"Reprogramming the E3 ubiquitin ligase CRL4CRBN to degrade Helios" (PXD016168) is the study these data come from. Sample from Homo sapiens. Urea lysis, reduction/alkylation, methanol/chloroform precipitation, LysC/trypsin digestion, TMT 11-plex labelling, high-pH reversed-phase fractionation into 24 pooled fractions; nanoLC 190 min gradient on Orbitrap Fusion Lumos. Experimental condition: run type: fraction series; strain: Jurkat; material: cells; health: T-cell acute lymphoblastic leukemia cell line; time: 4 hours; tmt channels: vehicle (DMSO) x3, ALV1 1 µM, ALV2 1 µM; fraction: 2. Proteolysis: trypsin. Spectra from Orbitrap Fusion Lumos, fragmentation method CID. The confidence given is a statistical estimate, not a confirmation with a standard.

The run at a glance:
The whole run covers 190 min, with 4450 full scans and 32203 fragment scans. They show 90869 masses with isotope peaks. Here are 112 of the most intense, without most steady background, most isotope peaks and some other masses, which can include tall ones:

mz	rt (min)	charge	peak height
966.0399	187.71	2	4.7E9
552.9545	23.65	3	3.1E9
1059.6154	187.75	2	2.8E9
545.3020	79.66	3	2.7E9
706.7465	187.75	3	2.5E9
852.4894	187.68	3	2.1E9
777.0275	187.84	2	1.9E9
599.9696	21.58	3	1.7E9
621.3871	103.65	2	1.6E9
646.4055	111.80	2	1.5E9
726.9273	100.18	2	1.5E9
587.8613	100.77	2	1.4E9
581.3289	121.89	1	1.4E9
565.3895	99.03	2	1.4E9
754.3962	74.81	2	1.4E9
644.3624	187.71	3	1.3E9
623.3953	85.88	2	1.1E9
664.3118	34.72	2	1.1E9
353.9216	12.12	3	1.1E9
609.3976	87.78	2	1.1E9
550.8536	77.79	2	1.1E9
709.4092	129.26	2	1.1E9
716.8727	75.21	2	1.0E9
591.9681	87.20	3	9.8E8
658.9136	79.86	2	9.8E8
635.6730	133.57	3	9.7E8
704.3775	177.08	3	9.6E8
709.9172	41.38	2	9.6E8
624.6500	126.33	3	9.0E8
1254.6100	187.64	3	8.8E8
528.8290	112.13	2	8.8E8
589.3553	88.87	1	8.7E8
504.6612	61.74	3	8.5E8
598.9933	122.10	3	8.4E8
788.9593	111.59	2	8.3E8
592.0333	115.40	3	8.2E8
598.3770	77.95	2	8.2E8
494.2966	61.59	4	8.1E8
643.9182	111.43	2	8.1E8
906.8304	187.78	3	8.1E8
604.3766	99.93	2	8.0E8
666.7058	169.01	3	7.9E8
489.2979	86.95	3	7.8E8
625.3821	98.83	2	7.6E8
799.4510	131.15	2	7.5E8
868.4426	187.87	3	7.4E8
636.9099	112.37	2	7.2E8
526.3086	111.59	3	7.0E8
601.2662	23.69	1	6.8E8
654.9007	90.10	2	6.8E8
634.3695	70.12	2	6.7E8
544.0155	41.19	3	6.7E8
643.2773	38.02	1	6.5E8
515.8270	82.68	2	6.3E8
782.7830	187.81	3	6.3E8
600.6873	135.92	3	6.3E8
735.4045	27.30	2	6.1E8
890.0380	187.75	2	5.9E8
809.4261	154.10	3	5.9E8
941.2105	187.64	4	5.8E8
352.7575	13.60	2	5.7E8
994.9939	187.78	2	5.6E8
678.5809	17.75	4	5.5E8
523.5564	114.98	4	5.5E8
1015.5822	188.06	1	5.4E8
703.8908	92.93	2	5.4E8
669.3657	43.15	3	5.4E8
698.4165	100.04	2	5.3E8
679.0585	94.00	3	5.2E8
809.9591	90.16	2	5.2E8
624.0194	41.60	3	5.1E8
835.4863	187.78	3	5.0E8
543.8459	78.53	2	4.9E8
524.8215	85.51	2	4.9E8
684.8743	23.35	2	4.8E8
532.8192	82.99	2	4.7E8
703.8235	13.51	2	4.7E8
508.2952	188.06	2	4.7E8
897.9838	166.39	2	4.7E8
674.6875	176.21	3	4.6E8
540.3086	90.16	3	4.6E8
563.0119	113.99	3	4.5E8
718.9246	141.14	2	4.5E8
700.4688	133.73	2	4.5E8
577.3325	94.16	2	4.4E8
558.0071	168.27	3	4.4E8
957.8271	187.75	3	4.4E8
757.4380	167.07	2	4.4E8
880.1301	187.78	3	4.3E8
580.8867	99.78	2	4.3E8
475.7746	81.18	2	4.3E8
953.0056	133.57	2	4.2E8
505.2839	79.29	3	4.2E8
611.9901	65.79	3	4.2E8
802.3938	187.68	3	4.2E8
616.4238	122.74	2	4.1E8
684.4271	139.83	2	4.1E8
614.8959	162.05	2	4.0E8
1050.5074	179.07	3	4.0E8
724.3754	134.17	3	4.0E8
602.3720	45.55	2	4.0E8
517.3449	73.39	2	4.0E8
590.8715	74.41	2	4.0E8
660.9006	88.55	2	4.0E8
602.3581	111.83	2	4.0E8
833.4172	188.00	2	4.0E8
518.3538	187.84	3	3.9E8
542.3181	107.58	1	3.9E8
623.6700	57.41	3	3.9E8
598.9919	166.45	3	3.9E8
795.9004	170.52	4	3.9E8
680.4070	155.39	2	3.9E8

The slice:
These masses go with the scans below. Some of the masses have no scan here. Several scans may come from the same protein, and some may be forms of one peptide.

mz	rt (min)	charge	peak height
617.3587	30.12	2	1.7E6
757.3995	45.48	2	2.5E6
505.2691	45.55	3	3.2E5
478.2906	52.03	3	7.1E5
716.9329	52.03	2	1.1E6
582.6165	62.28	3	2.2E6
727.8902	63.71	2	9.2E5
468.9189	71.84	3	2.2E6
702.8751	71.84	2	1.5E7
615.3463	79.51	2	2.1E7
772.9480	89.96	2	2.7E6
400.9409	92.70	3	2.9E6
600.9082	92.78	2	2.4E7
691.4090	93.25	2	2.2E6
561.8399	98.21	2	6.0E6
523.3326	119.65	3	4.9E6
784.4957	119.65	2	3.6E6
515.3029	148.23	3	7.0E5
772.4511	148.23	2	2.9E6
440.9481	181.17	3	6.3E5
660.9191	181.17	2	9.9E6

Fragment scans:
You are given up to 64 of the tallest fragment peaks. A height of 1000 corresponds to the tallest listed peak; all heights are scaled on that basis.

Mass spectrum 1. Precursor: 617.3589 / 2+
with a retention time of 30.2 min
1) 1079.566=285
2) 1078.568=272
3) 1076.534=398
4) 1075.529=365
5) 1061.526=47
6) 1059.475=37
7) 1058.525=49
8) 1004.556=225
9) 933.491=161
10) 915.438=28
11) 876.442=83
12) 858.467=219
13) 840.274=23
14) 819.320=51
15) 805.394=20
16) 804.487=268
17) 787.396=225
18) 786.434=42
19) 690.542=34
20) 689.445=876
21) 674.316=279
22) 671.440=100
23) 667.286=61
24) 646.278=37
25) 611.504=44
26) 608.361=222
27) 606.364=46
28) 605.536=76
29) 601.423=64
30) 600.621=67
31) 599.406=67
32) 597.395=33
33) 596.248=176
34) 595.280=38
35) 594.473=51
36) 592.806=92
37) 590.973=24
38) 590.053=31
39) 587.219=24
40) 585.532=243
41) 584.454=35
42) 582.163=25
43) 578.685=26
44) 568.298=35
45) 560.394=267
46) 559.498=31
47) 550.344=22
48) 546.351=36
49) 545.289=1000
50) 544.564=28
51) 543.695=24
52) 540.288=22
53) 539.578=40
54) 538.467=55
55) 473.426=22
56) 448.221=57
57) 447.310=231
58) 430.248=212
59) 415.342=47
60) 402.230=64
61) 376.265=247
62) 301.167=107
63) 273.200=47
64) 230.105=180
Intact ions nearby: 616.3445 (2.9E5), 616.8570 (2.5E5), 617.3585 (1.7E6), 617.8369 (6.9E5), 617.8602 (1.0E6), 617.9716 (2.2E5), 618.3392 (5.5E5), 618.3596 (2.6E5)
Interpreted peaks: y1+ = 376.265 | y2+ = 447.310 | y3+ = 560.394 | y4+ = 689.445 | y5+ = 804.487 | y6+ = 933.491 | b2+ = 430.248 | b3+ = 545.289 | b4+ = 674.316 | b5+ = 787.396 | b6+ = 858.467 | y4-H2O+ = 671.440 | y5-H2O+ = 786.434 | precursor-H2O++ = 608.361
First choice: (+229.16)-AEDELAK(+229.16) [0.99]
Protein: Calmodulin-regulated spectrin-associated protein 1 (CAMSAP1, Q5T5Y3)

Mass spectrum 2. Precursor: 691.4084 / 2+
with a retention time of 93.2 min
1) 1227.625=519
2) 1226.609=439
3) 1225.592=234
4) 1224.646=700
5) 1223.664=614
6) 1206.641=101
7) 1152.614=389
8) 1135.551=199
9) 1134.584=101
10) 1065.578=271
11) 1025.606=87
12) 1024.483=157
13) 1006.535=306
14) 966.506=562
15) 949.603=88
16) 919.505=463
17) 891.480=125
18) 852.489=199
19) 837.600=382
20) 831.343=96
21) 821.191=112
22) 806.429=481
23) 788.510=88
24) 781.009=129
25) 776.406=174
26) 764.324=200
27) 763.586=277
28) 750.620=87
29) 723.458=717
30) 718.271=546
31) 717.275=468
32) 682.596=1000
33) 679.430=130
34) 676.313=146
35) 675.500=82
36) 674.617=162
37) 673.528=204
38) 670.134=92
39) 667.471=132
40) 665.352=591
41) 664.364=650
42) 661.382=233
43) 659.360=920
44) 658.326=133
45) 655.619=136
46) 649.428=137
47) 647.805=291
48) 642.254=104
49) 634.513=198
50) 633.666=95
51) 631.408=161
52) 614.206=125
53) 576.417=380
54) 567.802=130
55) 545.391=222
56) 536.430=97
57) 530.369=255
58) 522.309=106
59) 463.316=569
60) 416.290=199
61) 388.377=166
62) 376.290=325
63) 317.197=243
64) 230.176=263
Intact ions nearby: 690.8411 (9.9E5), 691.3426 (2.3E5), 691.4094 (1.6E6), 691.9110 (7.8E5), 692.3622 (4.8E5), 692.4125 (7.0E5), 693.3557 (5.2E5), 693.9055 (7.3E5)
Interpreted peaks: y1+ = 376.290 | y2+ = 463.316 | y4+ = 723.458 | y5+ = 852.489 | y7+ = 1065.578 | b1+ = 317.197 | b4+ = 659.360 | b5+ = 806.429 | b6+ = 919.505 | b7+ = 1006.535
First choice: (+229.16)-SVNEFLSK(+229.16) [0.99]
Protein: DnaJ homolog subfamily C member 14 (DNAJC14, Q6Y2X3)

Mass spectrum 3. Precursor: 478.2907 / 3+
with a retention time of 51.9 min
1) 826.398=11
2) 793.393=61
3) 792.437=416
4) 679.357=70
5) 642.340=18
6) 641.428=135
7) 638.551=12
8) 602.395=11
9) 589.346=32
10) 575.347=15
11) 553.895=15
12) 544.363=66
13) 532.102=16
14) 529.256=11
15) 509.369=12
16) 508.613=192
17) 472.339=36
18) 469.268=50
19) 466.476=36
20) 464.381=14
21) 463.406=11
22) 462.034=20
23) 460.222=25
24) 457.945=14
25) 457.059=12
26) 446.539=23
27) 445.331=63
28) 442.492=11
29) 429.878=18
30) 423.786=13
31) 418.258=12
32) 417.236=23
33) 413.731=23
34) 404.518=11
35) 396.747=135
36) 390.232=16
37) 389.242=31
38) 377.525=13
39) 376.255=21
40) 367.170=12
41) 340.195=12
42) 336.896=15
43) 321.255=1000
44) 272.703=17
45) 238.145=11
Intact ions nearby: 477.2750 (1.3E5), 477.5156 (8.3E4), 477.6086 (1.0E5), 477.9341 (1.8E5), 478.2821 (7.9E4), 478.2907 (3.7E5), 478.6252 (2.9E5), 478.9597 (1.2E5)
Interpreted peaks: y3+ = 544.363 | y4+ = 641.428 | b5+ = 679.357 | b6+ = 792.437
First choice: (+229.16)-TGGAYIPPAK(+229.16) [0.90]
Protein: Pre-mRNA-splicing factor CWC22 homolog (CWC22, Q9HCG8)

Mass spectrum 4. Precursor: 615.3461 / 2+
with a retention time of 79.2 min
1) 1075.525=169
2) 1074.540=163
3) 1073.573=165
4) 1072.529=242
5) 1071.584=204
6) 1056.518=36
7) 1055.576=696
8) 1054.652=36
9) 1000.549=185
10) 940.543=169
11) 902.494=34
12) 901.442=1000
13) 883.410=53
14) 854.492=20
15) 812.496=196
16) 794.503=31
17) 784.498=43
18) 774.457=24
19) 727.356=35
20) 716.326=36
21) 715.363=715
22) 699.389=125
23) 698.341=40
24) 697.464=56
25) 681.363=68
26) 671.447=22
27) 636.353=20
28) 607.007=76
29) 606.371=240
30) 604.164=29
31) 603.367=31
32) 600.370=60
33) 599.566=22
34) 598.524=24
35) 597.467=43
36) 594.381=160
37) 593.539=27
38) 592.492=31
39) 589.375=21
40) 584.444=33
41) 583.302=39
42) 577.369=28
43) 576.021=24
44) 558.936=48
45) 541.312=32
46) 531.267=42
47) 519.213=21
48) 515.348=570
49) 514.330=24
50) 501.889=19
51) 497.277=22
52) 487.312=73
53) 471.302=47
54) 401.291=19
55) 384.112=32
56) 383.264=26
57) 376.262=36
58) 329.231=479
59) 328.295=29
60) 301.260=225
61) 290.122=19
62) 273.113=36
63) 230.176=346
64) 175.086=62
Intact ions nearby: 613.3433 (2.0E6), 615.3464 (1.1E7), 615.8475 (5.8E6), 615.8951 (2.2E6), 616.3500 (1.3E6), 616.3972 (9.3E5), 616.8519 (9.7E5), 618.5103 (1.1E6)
Interpreted peaks: y4+ = 531.267 | y6+ = 715.363 | y7+ = 901.442 | b1+ = 329.231 | b4+ = 699.389 | b5+ = 812.496 | b6+ = 940.543 | b7+ = 1055.576 | y2-NH3+ = 273.113 | y6-NH3+ = 698.341 | y7-H2O+ = 883.410 | b3-H2O+ = 594.381 | b4-H2O+ = 681.363 | b5-H2O+ = 794.503 | a2+ = 487.312
First choice: (+229.16)-VWPSLQDR [0.99]
Protein: HAUS augmin-like complex subunit 7 (HAUS7, Q99871)

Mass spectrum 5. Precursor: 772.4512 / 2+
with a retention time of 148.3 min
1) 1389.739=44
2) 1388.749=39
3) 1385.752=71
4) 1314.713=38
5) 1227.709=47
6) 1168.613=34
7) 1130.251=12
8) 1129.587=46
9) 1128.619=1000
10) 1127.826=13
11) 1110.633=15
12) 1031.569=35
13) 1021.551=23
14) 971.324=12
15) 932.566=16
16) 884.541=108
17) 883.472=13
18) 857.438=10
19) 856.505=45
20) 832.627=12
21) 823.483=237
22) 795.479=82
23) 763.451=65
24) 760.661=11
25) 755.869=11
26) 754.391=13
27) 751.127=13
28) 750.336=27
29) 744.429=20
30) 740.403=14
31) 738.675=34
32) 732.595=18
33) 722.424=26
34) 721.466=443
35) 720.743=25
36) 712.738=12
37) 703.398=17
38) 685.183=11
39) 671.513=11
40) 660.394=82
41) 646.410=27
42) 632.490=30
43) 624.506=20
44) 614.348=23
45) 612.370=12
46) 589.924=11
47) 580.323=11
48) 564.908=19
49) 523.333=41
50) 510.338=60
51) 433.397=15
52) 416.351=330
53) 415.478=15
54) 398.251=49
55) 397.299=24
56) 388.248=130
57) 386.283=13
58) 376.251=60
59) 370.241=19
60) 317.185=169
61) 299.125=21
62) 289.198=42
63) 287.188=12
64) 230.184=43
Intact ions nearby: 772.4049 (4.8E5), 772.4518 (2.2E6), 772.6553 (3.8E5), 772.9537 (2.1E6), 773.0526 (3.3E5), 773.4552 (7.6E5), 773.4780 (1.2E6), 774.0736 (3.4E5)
Interpreted peaks: y2+ = 523.333 | y4+ = 721.466 | y5+ = 884.541 | y6+ = 1031.569 | y7+ = 1128.619 | y8+ = 1227.709 | y8++ = 614.348 | b4+ = 660.394 | b5+ = 823.483 | b7+ = 1021.551 | b8+ = 1168.613 | y7-H2O+ = 1110.633 | b2-H2O+ = 398.251 | a1+ = 289.198 | precursor-H2O++ = 763.451
First choice: (+229.16)-SVPFYPTFK(+229.16) [0.99]
Protein: mRNA export factor GLE1 (GLE1, Q53GS7)

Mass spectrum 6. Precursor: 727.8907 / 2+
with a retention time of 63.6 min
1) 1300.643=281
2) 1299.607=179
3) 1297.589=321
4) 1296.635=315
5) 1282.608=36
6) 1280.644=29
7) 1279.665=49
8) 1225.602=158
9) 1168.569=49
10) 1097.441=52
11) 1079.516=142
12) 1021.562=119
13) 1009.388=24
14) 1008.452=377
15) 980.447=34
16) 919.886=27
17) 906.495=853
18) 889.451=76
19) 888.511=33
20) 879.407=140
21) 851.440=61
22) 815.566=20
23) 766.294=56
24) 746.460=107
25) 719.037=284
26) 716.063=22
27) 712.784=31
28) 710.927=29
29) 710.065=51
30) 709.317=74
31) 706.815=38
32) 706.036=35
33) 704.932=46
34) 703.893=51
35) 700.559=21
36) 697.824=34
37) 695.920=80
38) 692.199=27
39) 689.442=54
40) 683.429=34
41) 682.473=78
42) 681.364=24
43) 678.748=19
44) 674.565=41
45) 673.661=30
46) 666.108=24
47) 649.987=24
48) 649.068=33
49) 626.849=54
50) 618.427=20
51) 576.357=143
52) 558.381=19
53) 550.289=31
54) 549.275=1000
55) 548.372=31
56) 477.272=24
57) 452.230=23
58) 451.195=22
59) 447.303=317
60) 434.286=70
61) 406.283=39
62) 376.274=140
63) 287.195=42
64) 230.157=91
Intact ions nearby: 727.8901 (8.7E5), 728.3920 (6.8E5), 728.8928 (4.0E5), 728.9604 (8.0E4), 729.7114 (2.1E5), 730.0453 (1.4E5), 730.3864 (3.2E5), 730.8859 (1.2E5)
Interpreted peaks: y1+ = 376.274 | y2+ = 447.303 | y3+ = 576.357 | y4+ = 689.442 | y5+ = 746.460 | y6+ = 906.495 | y8+ = 1168.569 | b1+ = 287.195 | b3+ = 549.275 | b4+ = 709.317 | b6+ = 879.407 | b7+ = 1008.452 | b8+ = 1079.516 | y6-H2O+ = 888.511 | y6-NH3+ = 889.451
First choice: (+229.16)-GFDC(+57.02)GLEAK(+229.16) [0.99]
Protein: Alpha-mannosidase 2x (MAN2A2, P49641)

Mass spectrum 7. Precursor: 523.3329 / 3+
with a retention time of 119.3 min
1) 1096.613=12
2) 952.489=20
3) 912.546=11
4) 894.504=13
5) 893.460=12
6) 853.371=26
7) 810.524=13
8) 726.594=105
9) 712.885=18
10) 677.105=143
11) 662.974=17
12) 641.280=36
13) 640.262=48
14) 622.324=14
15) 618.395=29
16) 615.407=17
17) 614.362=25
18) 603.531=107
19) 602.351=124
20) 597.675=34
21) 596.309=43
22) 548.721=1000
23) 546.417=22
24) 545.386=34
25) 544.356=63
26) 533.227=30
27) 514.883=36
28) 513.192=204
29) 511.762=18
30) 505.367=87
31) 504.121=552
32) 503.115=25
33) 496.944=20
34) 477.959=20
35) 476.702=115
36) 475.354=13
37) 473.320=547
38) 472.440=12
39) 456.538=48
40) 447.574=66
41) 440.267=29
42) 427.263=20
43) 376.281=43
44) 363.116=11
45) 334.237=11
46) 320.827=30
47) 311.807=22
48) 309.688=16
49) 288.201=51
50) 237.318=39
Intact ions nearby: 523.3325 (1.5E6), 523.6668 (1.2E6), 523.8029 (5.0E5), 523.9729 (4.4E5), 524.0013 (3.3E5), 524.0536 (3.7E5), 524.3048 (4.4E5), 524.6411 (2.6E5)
Interpreted peaks: y2+ = 473.320 | y3+ = 544.356 | b4+ = 614.362
First choice: (+229.16)-ADVVPVTLAPK(+229.16) [0.95]
Protein: Claspin (CLSPN, Q9HAW4)

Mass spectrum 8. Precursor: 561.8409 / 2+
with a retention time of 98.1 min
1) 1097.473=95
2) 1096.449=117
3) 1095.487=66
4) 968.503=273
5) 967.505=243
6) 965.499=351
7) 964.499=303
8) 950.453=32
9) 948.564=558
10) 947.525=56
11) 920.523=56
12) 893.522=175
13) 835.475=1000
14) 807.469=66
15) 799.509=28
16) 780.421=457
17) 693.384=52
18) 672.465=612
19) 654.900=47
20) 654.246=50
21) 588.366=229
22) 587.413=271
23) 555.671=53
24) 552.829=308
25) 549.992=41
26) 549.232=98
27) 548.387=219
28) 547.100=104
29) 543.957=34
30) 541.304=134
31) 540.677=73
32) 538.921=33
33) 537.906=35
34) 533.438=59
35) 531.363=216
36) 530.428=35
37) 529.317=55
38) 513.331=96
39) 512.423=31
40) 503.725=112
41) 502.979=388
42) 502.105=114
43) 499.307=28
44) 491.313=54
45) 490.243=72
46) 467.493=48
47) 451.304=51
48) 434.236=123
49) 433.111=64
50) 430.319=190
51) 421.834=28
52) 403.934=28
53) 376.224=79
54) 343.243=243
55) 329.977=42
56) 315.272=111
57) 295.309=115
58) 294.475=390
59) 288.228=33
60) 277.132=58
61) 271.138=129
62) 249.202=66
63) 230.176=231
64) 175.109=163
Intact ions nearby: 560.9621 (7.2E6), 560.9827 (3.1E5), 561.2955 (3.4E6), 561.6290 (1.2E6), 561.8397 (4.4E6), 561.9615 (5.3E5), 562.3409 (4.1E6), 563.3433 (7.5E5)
Interpreted peaks: y5+ = 693.384 | y6+ = 780.421 | b1+ = 343.243 | b5+ = 835.475 | b6+ = 948.564 | y3-NH3+ = 434.236 | b3-H2O+ = 541.304 | a5+ = 807.469 | precursor-H2O++ = 552.829
First choice: (+229.16)-LSELYLR [0.70]
Protein: Cilia- and flagella-associated protein 410 (CFAP410, O43822), if the peptide is right

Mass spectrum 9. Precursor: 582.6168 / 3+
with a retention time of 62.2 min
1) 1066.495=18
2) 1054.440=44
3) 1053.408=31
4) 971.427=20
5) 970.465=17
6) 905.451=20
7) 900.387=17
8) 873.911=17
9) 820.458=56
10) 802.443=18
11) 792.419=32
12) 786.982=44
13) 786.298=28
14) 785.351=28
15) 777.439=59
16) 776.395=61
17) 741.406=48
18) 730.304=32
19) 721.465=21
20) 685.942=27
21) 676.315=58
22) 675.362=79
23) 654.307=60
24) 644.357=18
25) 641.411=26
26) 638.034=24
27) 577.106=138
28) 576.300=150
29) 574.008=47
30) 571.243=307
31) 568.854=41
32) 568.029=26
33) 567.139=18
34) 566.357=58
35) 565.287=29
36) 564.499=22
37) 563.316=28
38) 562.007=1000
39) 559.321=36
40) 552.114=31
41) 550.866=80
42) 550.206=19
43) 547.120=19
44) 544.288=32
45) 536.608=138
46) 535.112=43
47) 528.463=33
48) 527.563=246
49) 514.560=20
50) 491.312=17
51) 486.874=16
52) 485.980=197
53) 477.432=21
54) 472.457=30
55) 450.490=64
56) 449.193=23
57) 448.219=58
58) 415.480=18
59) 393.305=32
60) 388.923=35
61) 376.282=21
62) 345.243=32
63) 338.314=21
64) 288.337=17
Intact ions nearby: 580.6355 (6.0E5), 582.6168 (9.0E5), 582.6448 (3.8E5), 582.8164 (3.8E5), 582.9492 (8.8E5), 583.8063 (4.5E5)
Interpreted peaks: y3+ = 448.219 | y4+ = 576.300 | y5+ = 675.362 | y6+ = 776.395 | b3+ = 654.307 | b4+ = 785.351 | b6+ = 970.465 | b7-NH3+ = 1054.440
First choice: (+229.16)-TC(+57.02)YMNATVQC(+57.02)IR [0.90]
Protein: Ubiquitin carboxyl-terminal hydrolase 14 (USP14, P54578)

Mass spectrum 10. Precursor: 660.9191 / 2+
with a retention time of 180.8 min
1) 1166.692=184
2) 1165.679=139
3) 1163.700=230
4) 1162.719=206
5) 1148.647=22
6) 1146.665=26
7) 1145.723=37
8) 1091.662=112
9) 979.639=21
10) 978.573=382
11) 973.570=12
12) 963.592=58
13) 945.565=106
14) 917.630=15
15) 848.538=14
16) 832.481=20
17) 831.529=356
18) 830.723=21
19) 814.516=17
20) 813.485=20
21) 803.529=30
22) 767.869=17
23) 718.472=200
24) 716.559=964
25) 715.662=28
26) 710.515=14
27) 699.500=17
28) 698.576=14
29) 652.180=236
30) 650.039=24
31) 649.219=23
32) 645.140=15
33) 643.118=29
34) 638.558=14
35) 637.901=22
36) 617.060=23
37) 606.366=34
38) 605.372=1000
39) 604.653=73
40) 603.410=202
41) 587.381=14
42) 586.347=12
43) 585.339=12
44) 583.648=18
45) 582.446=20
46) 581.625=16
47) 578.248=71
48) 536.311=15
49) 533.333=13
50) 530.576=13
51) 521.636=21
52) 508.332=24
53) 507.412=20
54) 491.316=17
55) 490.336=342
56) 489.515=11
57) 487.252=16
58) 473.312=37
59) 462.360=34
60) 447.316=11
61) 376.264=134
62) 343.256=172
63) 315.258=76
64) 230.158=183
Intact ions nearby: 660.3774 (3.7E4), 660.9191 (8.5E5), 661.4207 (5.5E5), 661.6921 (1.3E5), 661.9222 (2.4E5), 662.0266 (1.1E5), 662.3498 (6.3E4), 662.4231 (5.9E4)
Interpreted peaks: y1+ = 376.264 | y3+ = 603.410 | y6+ = 978.573 | b1+ = 343.256 | b2+ = 490.336 | b3+ = 605.372 | b5+ = 831.529 | b6+ = 945.565 | y2-NH3+ = 473.312 | y5-NH3+ = 814.516 | b5-H2O+ = 813.485 | a1+ = 315.258 | a5+ = 803.529 | b3+ iso1 = 606.366
First choice: (+229.16)-LFDLLNK(+229.16) [0.95]
Protein: Kinesin-like protein KIF2C (KIF2C, Q99661)

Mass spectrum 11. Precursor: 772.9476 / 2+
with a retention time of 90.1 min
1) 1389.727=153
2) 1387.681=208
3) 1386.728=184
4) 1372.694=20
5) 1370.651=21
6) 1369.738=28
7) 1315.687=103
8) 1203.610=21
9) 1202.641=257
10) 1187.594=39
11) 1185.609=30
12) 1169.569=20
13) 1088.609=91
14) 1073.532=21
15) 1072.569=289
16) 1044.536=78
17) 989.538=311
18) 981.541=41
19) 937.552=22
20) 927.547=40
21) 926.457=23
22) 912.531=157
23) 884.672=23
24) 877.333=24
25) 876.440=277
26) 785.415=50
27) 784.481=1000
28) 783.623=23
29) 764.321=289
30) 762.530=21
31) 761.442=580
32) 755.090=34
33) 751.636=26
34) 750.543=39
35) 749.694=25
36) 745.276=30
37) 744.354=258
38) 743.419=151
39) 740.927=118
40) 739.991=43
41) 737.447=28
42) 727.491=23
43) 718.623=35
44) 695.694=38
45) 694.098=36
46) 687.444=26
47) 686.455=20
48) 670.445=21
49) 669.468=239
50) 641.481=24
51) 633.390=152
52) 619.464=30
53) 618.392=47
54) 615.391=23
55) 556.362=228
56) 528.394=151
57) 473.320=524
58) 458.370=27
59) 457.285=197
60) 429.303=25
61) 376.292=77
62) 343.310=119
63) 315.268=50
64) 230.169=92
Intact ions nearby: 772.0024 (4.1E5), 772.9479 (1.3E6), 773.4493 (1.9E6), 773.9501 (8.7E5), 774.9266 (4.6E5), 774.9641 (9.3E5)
Interpreted peaks: y2+ = 473.320 | y4+ = 761.442 | y5+ = 876.440 | y6+ = 989.538 | y7+ = 1088.609 | y8+ = 1202.641 | b2+ = 457.285 | b3+ = 556.362 | b4+ = 669.468 | b5+ = 784.481 | b6+ = 912.531 | b7+ = 1072.569 | y4-H2O+ = 743.419 | y8-NH3+ = 1185.609 | a1+ = 315.268 | a2+ = 429.303 | cleaved tag = 230.169
First choice: (+229.16)-LNVLDQC(+57.02)PK(+229.16) [0.99]
Protein: Eukaryotic translation initiation factor 4 gamma 2 (EIF4G2, P78344)

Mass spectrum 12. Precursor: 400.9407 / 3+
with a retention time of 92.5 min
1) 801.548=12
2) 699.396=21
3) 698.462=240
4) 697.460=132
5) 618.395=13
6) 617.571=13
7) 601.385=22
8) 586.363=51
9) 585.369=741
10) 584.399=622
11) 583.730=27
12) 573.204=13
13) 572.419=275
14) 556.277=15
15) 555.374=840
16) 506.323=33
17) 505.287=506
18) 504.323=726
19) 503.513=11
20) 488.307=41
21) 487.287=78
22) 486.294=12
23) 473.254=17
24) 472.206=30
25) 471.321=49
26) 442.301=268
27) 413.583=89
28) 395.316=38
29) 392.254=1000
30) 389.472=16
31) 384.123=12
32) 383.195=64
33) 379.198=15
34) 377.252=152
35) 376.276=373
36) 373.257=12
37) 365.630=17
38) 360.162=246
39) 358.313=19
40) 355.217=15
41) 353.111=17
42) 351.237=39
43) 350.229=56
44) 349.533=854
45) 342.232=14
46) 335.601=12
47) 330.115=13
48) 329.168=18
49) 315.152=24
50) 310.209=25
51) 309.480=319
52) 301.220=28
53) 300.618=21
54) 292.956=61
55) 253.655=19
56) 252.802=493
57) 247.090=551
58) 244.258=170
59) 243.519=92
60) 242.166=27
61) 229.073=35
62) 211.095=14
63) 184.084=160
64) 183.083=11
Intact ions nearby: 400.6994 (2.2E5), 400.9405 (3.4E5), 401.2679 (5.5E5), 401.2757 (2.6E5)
Interpreted peaks: y1+ = 376.276 | y2+ = 504.323 | y5+ = 801.548 | b3+ = 471.321 | b4+ = 584.399 | b5+ = 697.460
First choice: (+229.16)-VAALIQK(+229.16) [0.85] or (+229.16)-VAALLQK(+229.16) [0.10]
Protein: Bleomycin hydrolase (BLMH, Q13867) (or a close relative)

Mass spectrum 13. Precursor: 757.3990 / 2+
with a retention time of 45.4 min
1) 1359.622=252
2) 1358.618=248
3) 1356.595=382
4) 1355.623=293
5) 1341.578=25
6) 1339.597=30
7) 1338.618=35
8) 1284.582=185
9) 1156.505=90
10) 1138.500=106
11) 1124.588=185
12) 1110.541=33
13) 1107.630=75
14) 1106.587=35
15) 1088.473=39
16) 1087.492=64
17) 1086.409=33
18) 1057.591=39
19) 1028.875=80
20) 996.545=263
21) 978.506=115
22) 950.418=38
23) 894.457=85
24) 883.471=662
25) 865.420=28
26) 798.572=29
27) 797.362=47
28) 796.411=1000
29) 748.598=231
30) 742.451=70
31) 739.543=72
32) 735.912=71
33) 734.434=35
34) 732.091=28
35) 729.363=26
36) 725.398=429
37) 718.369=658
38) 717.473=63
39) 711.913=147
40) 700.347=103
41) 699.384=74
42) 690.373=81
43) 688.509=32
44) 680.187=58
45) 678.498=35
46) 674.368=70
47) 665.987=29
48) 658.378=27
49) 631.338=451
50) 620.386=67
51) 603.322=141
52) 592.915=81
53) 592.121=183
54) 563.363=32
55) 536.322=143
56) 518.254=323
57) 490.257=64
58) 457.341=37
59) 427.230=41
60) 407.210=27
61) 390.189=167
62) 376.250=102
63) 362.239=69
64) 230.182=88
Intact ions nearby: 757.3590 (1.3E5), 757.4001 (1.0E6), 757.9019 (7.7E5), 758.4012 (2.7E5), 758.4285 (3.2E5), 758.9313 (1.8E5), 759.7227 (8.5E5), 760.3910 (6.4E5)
Interpreted peaks: y2+ = 536.322 | y3+ = 699.384 | y4+ = 796.411 | y5+ = 883.471 | y6+ = 996.545 | y7+ = 1124.588 | b1+ = 390.189 | b2+ = 518.254 | b3+ = 631.338 | b4+ = 718.369 | b6+ = 978.506 | b7+ = 1138.500 | y5-H2O+ = 865.420 | y7-H2O+ = 1106.587 | b4-H2O+ = 700.347 | a2+ = 490.257 | a3+ = 603.322 | a4+ = 690.373
First choice: (+229.16)-C(+57.02)QLSPYC(+57.02)K(+229.16) [0.99]
Protein: Protocadherin Fat 1 (FAT1, Q14517)

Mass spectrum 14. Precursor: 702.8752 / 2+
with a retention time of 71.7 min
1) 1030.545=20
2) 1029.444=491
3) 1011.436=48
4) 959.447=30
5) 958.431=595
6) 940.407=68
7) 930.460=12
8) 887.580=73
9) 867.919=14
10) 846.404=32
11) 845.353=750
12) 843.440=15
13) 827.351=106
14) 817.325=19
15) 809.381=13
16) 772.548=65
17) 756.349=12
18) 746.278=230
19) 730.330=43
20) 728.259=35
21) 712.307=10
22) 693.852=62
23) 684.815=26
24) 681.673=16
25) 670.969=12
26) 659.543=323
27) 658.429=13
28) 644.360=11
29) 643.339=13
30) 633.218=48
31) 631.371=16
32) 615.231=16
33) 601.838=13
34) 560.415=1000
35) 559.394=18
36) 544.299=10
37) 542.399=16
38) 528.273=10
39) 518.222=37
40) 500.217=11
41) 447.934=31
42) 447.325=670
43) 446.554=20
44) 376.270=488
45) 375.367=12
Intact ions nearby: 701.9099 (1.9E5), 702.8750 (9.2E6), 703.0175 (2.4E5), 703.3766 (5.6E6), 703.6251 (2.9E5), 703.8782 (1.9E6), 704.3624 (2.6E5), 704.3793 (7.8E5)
Interpreted peaks: y1+ = 376.270 | y2+ = 447.325 | y3+ = 560.415 | y5+ = 772.548 | y6+ = 887.580 | y9++ = 601.838 | b6+ = 633.218 | b7+ = 746.278 | b8+ = 845.353 | b9+ = 958.431 | b10+ = 1029.444 | b7-H2O+ = 728.259 | b8-H2O+ = 827.351 | b9-H2O+ = 940.407 | b10-H2O+ = 1011.436 | precursor-H2O++ = 693.852 | b9+ iso1 = 959.447
First choice: DSDEADLVLAK(+229.16) [0.98]
Protein: Chromobox protein homolog 3 (CBX3, Q13185)

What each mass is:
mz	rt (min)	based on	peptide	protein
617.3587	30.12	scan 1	(+229.16)-AEDELAK(+229.16)	CAMSAP1
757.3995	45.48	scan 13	(+229.16)-C(+57.02)QLSPYC(+57.02)K(+229.16)	FAT1
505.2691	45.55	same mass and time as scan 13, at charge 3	(+229.16)-C(+57.02)QLSPYC(+57.02)K(+229.16)	FAT1
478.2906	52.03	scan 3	(+229.16)-TGGAYIPPAK(+229.16)	CWC22
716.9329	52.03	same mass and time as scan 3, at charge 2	(+229.16)-TGGAYIPPAK(+229.16)	CWC22
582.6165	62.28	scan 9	(+229.16)-TC(+57.02)YMNATVQC(+57.02)IR	USP14
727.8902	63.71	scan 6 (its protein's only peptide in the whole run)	(+229.16)-GFDC(+57.02)GLEAK(+229.16)	MAN2A2 (rests on one peptide)
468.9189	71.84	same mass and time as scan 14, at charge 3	DSDEADLVLAK(+229.16)	CBX3
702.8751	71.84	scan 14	DSDEADLVLAK(+229.16)	CBX3
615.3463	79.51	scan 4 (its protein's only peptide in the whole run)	(+229.16)-VWPSLQDR	HAUS7 (rests on one peptide)
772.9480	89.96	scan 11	(+229.16)-LNVLDQC(+57.02)PK(+229.16)	EIF4G2
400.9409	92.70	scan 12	(+229.16)-VAALIQK(+229.16)	BLMH (or a close relative)
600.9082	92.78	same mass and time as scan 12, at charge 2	(+229.16)-VAALIQK(+229.16)	BLMH (or a close relative)
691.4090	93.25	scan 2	(+229.16)-SVNEFLSK(+229.16)	DNAJC14
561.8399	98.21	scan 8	(+229.16)-LSELYLR (uncertain)	CFAP410, if the peptide is right
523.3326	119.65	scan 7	(+229.16)-ADVVPVTLAPK(+229.16)	CLSPN
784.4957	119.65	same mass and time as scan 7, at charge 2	(+229.16)-ADVVPVTLAPK(+229.16)	CLSPN
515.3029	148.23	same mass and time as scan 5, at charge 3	(+229.16)-SVPFYPTFK(+229.16)	GLE1
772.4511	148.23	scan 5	(+229.16)-SVPFYPTFK(+229.16)	GLE1
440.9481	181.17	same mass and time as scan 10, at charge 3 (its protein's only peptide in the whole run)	(+229.16)-LFDLLNK(+229.16)	KIF2C (rests on one peptide)
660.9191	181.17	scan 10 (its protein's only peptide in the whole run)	(+229.16)-LFDLLNK(+229.16)	KIF2C (rests on one peptide)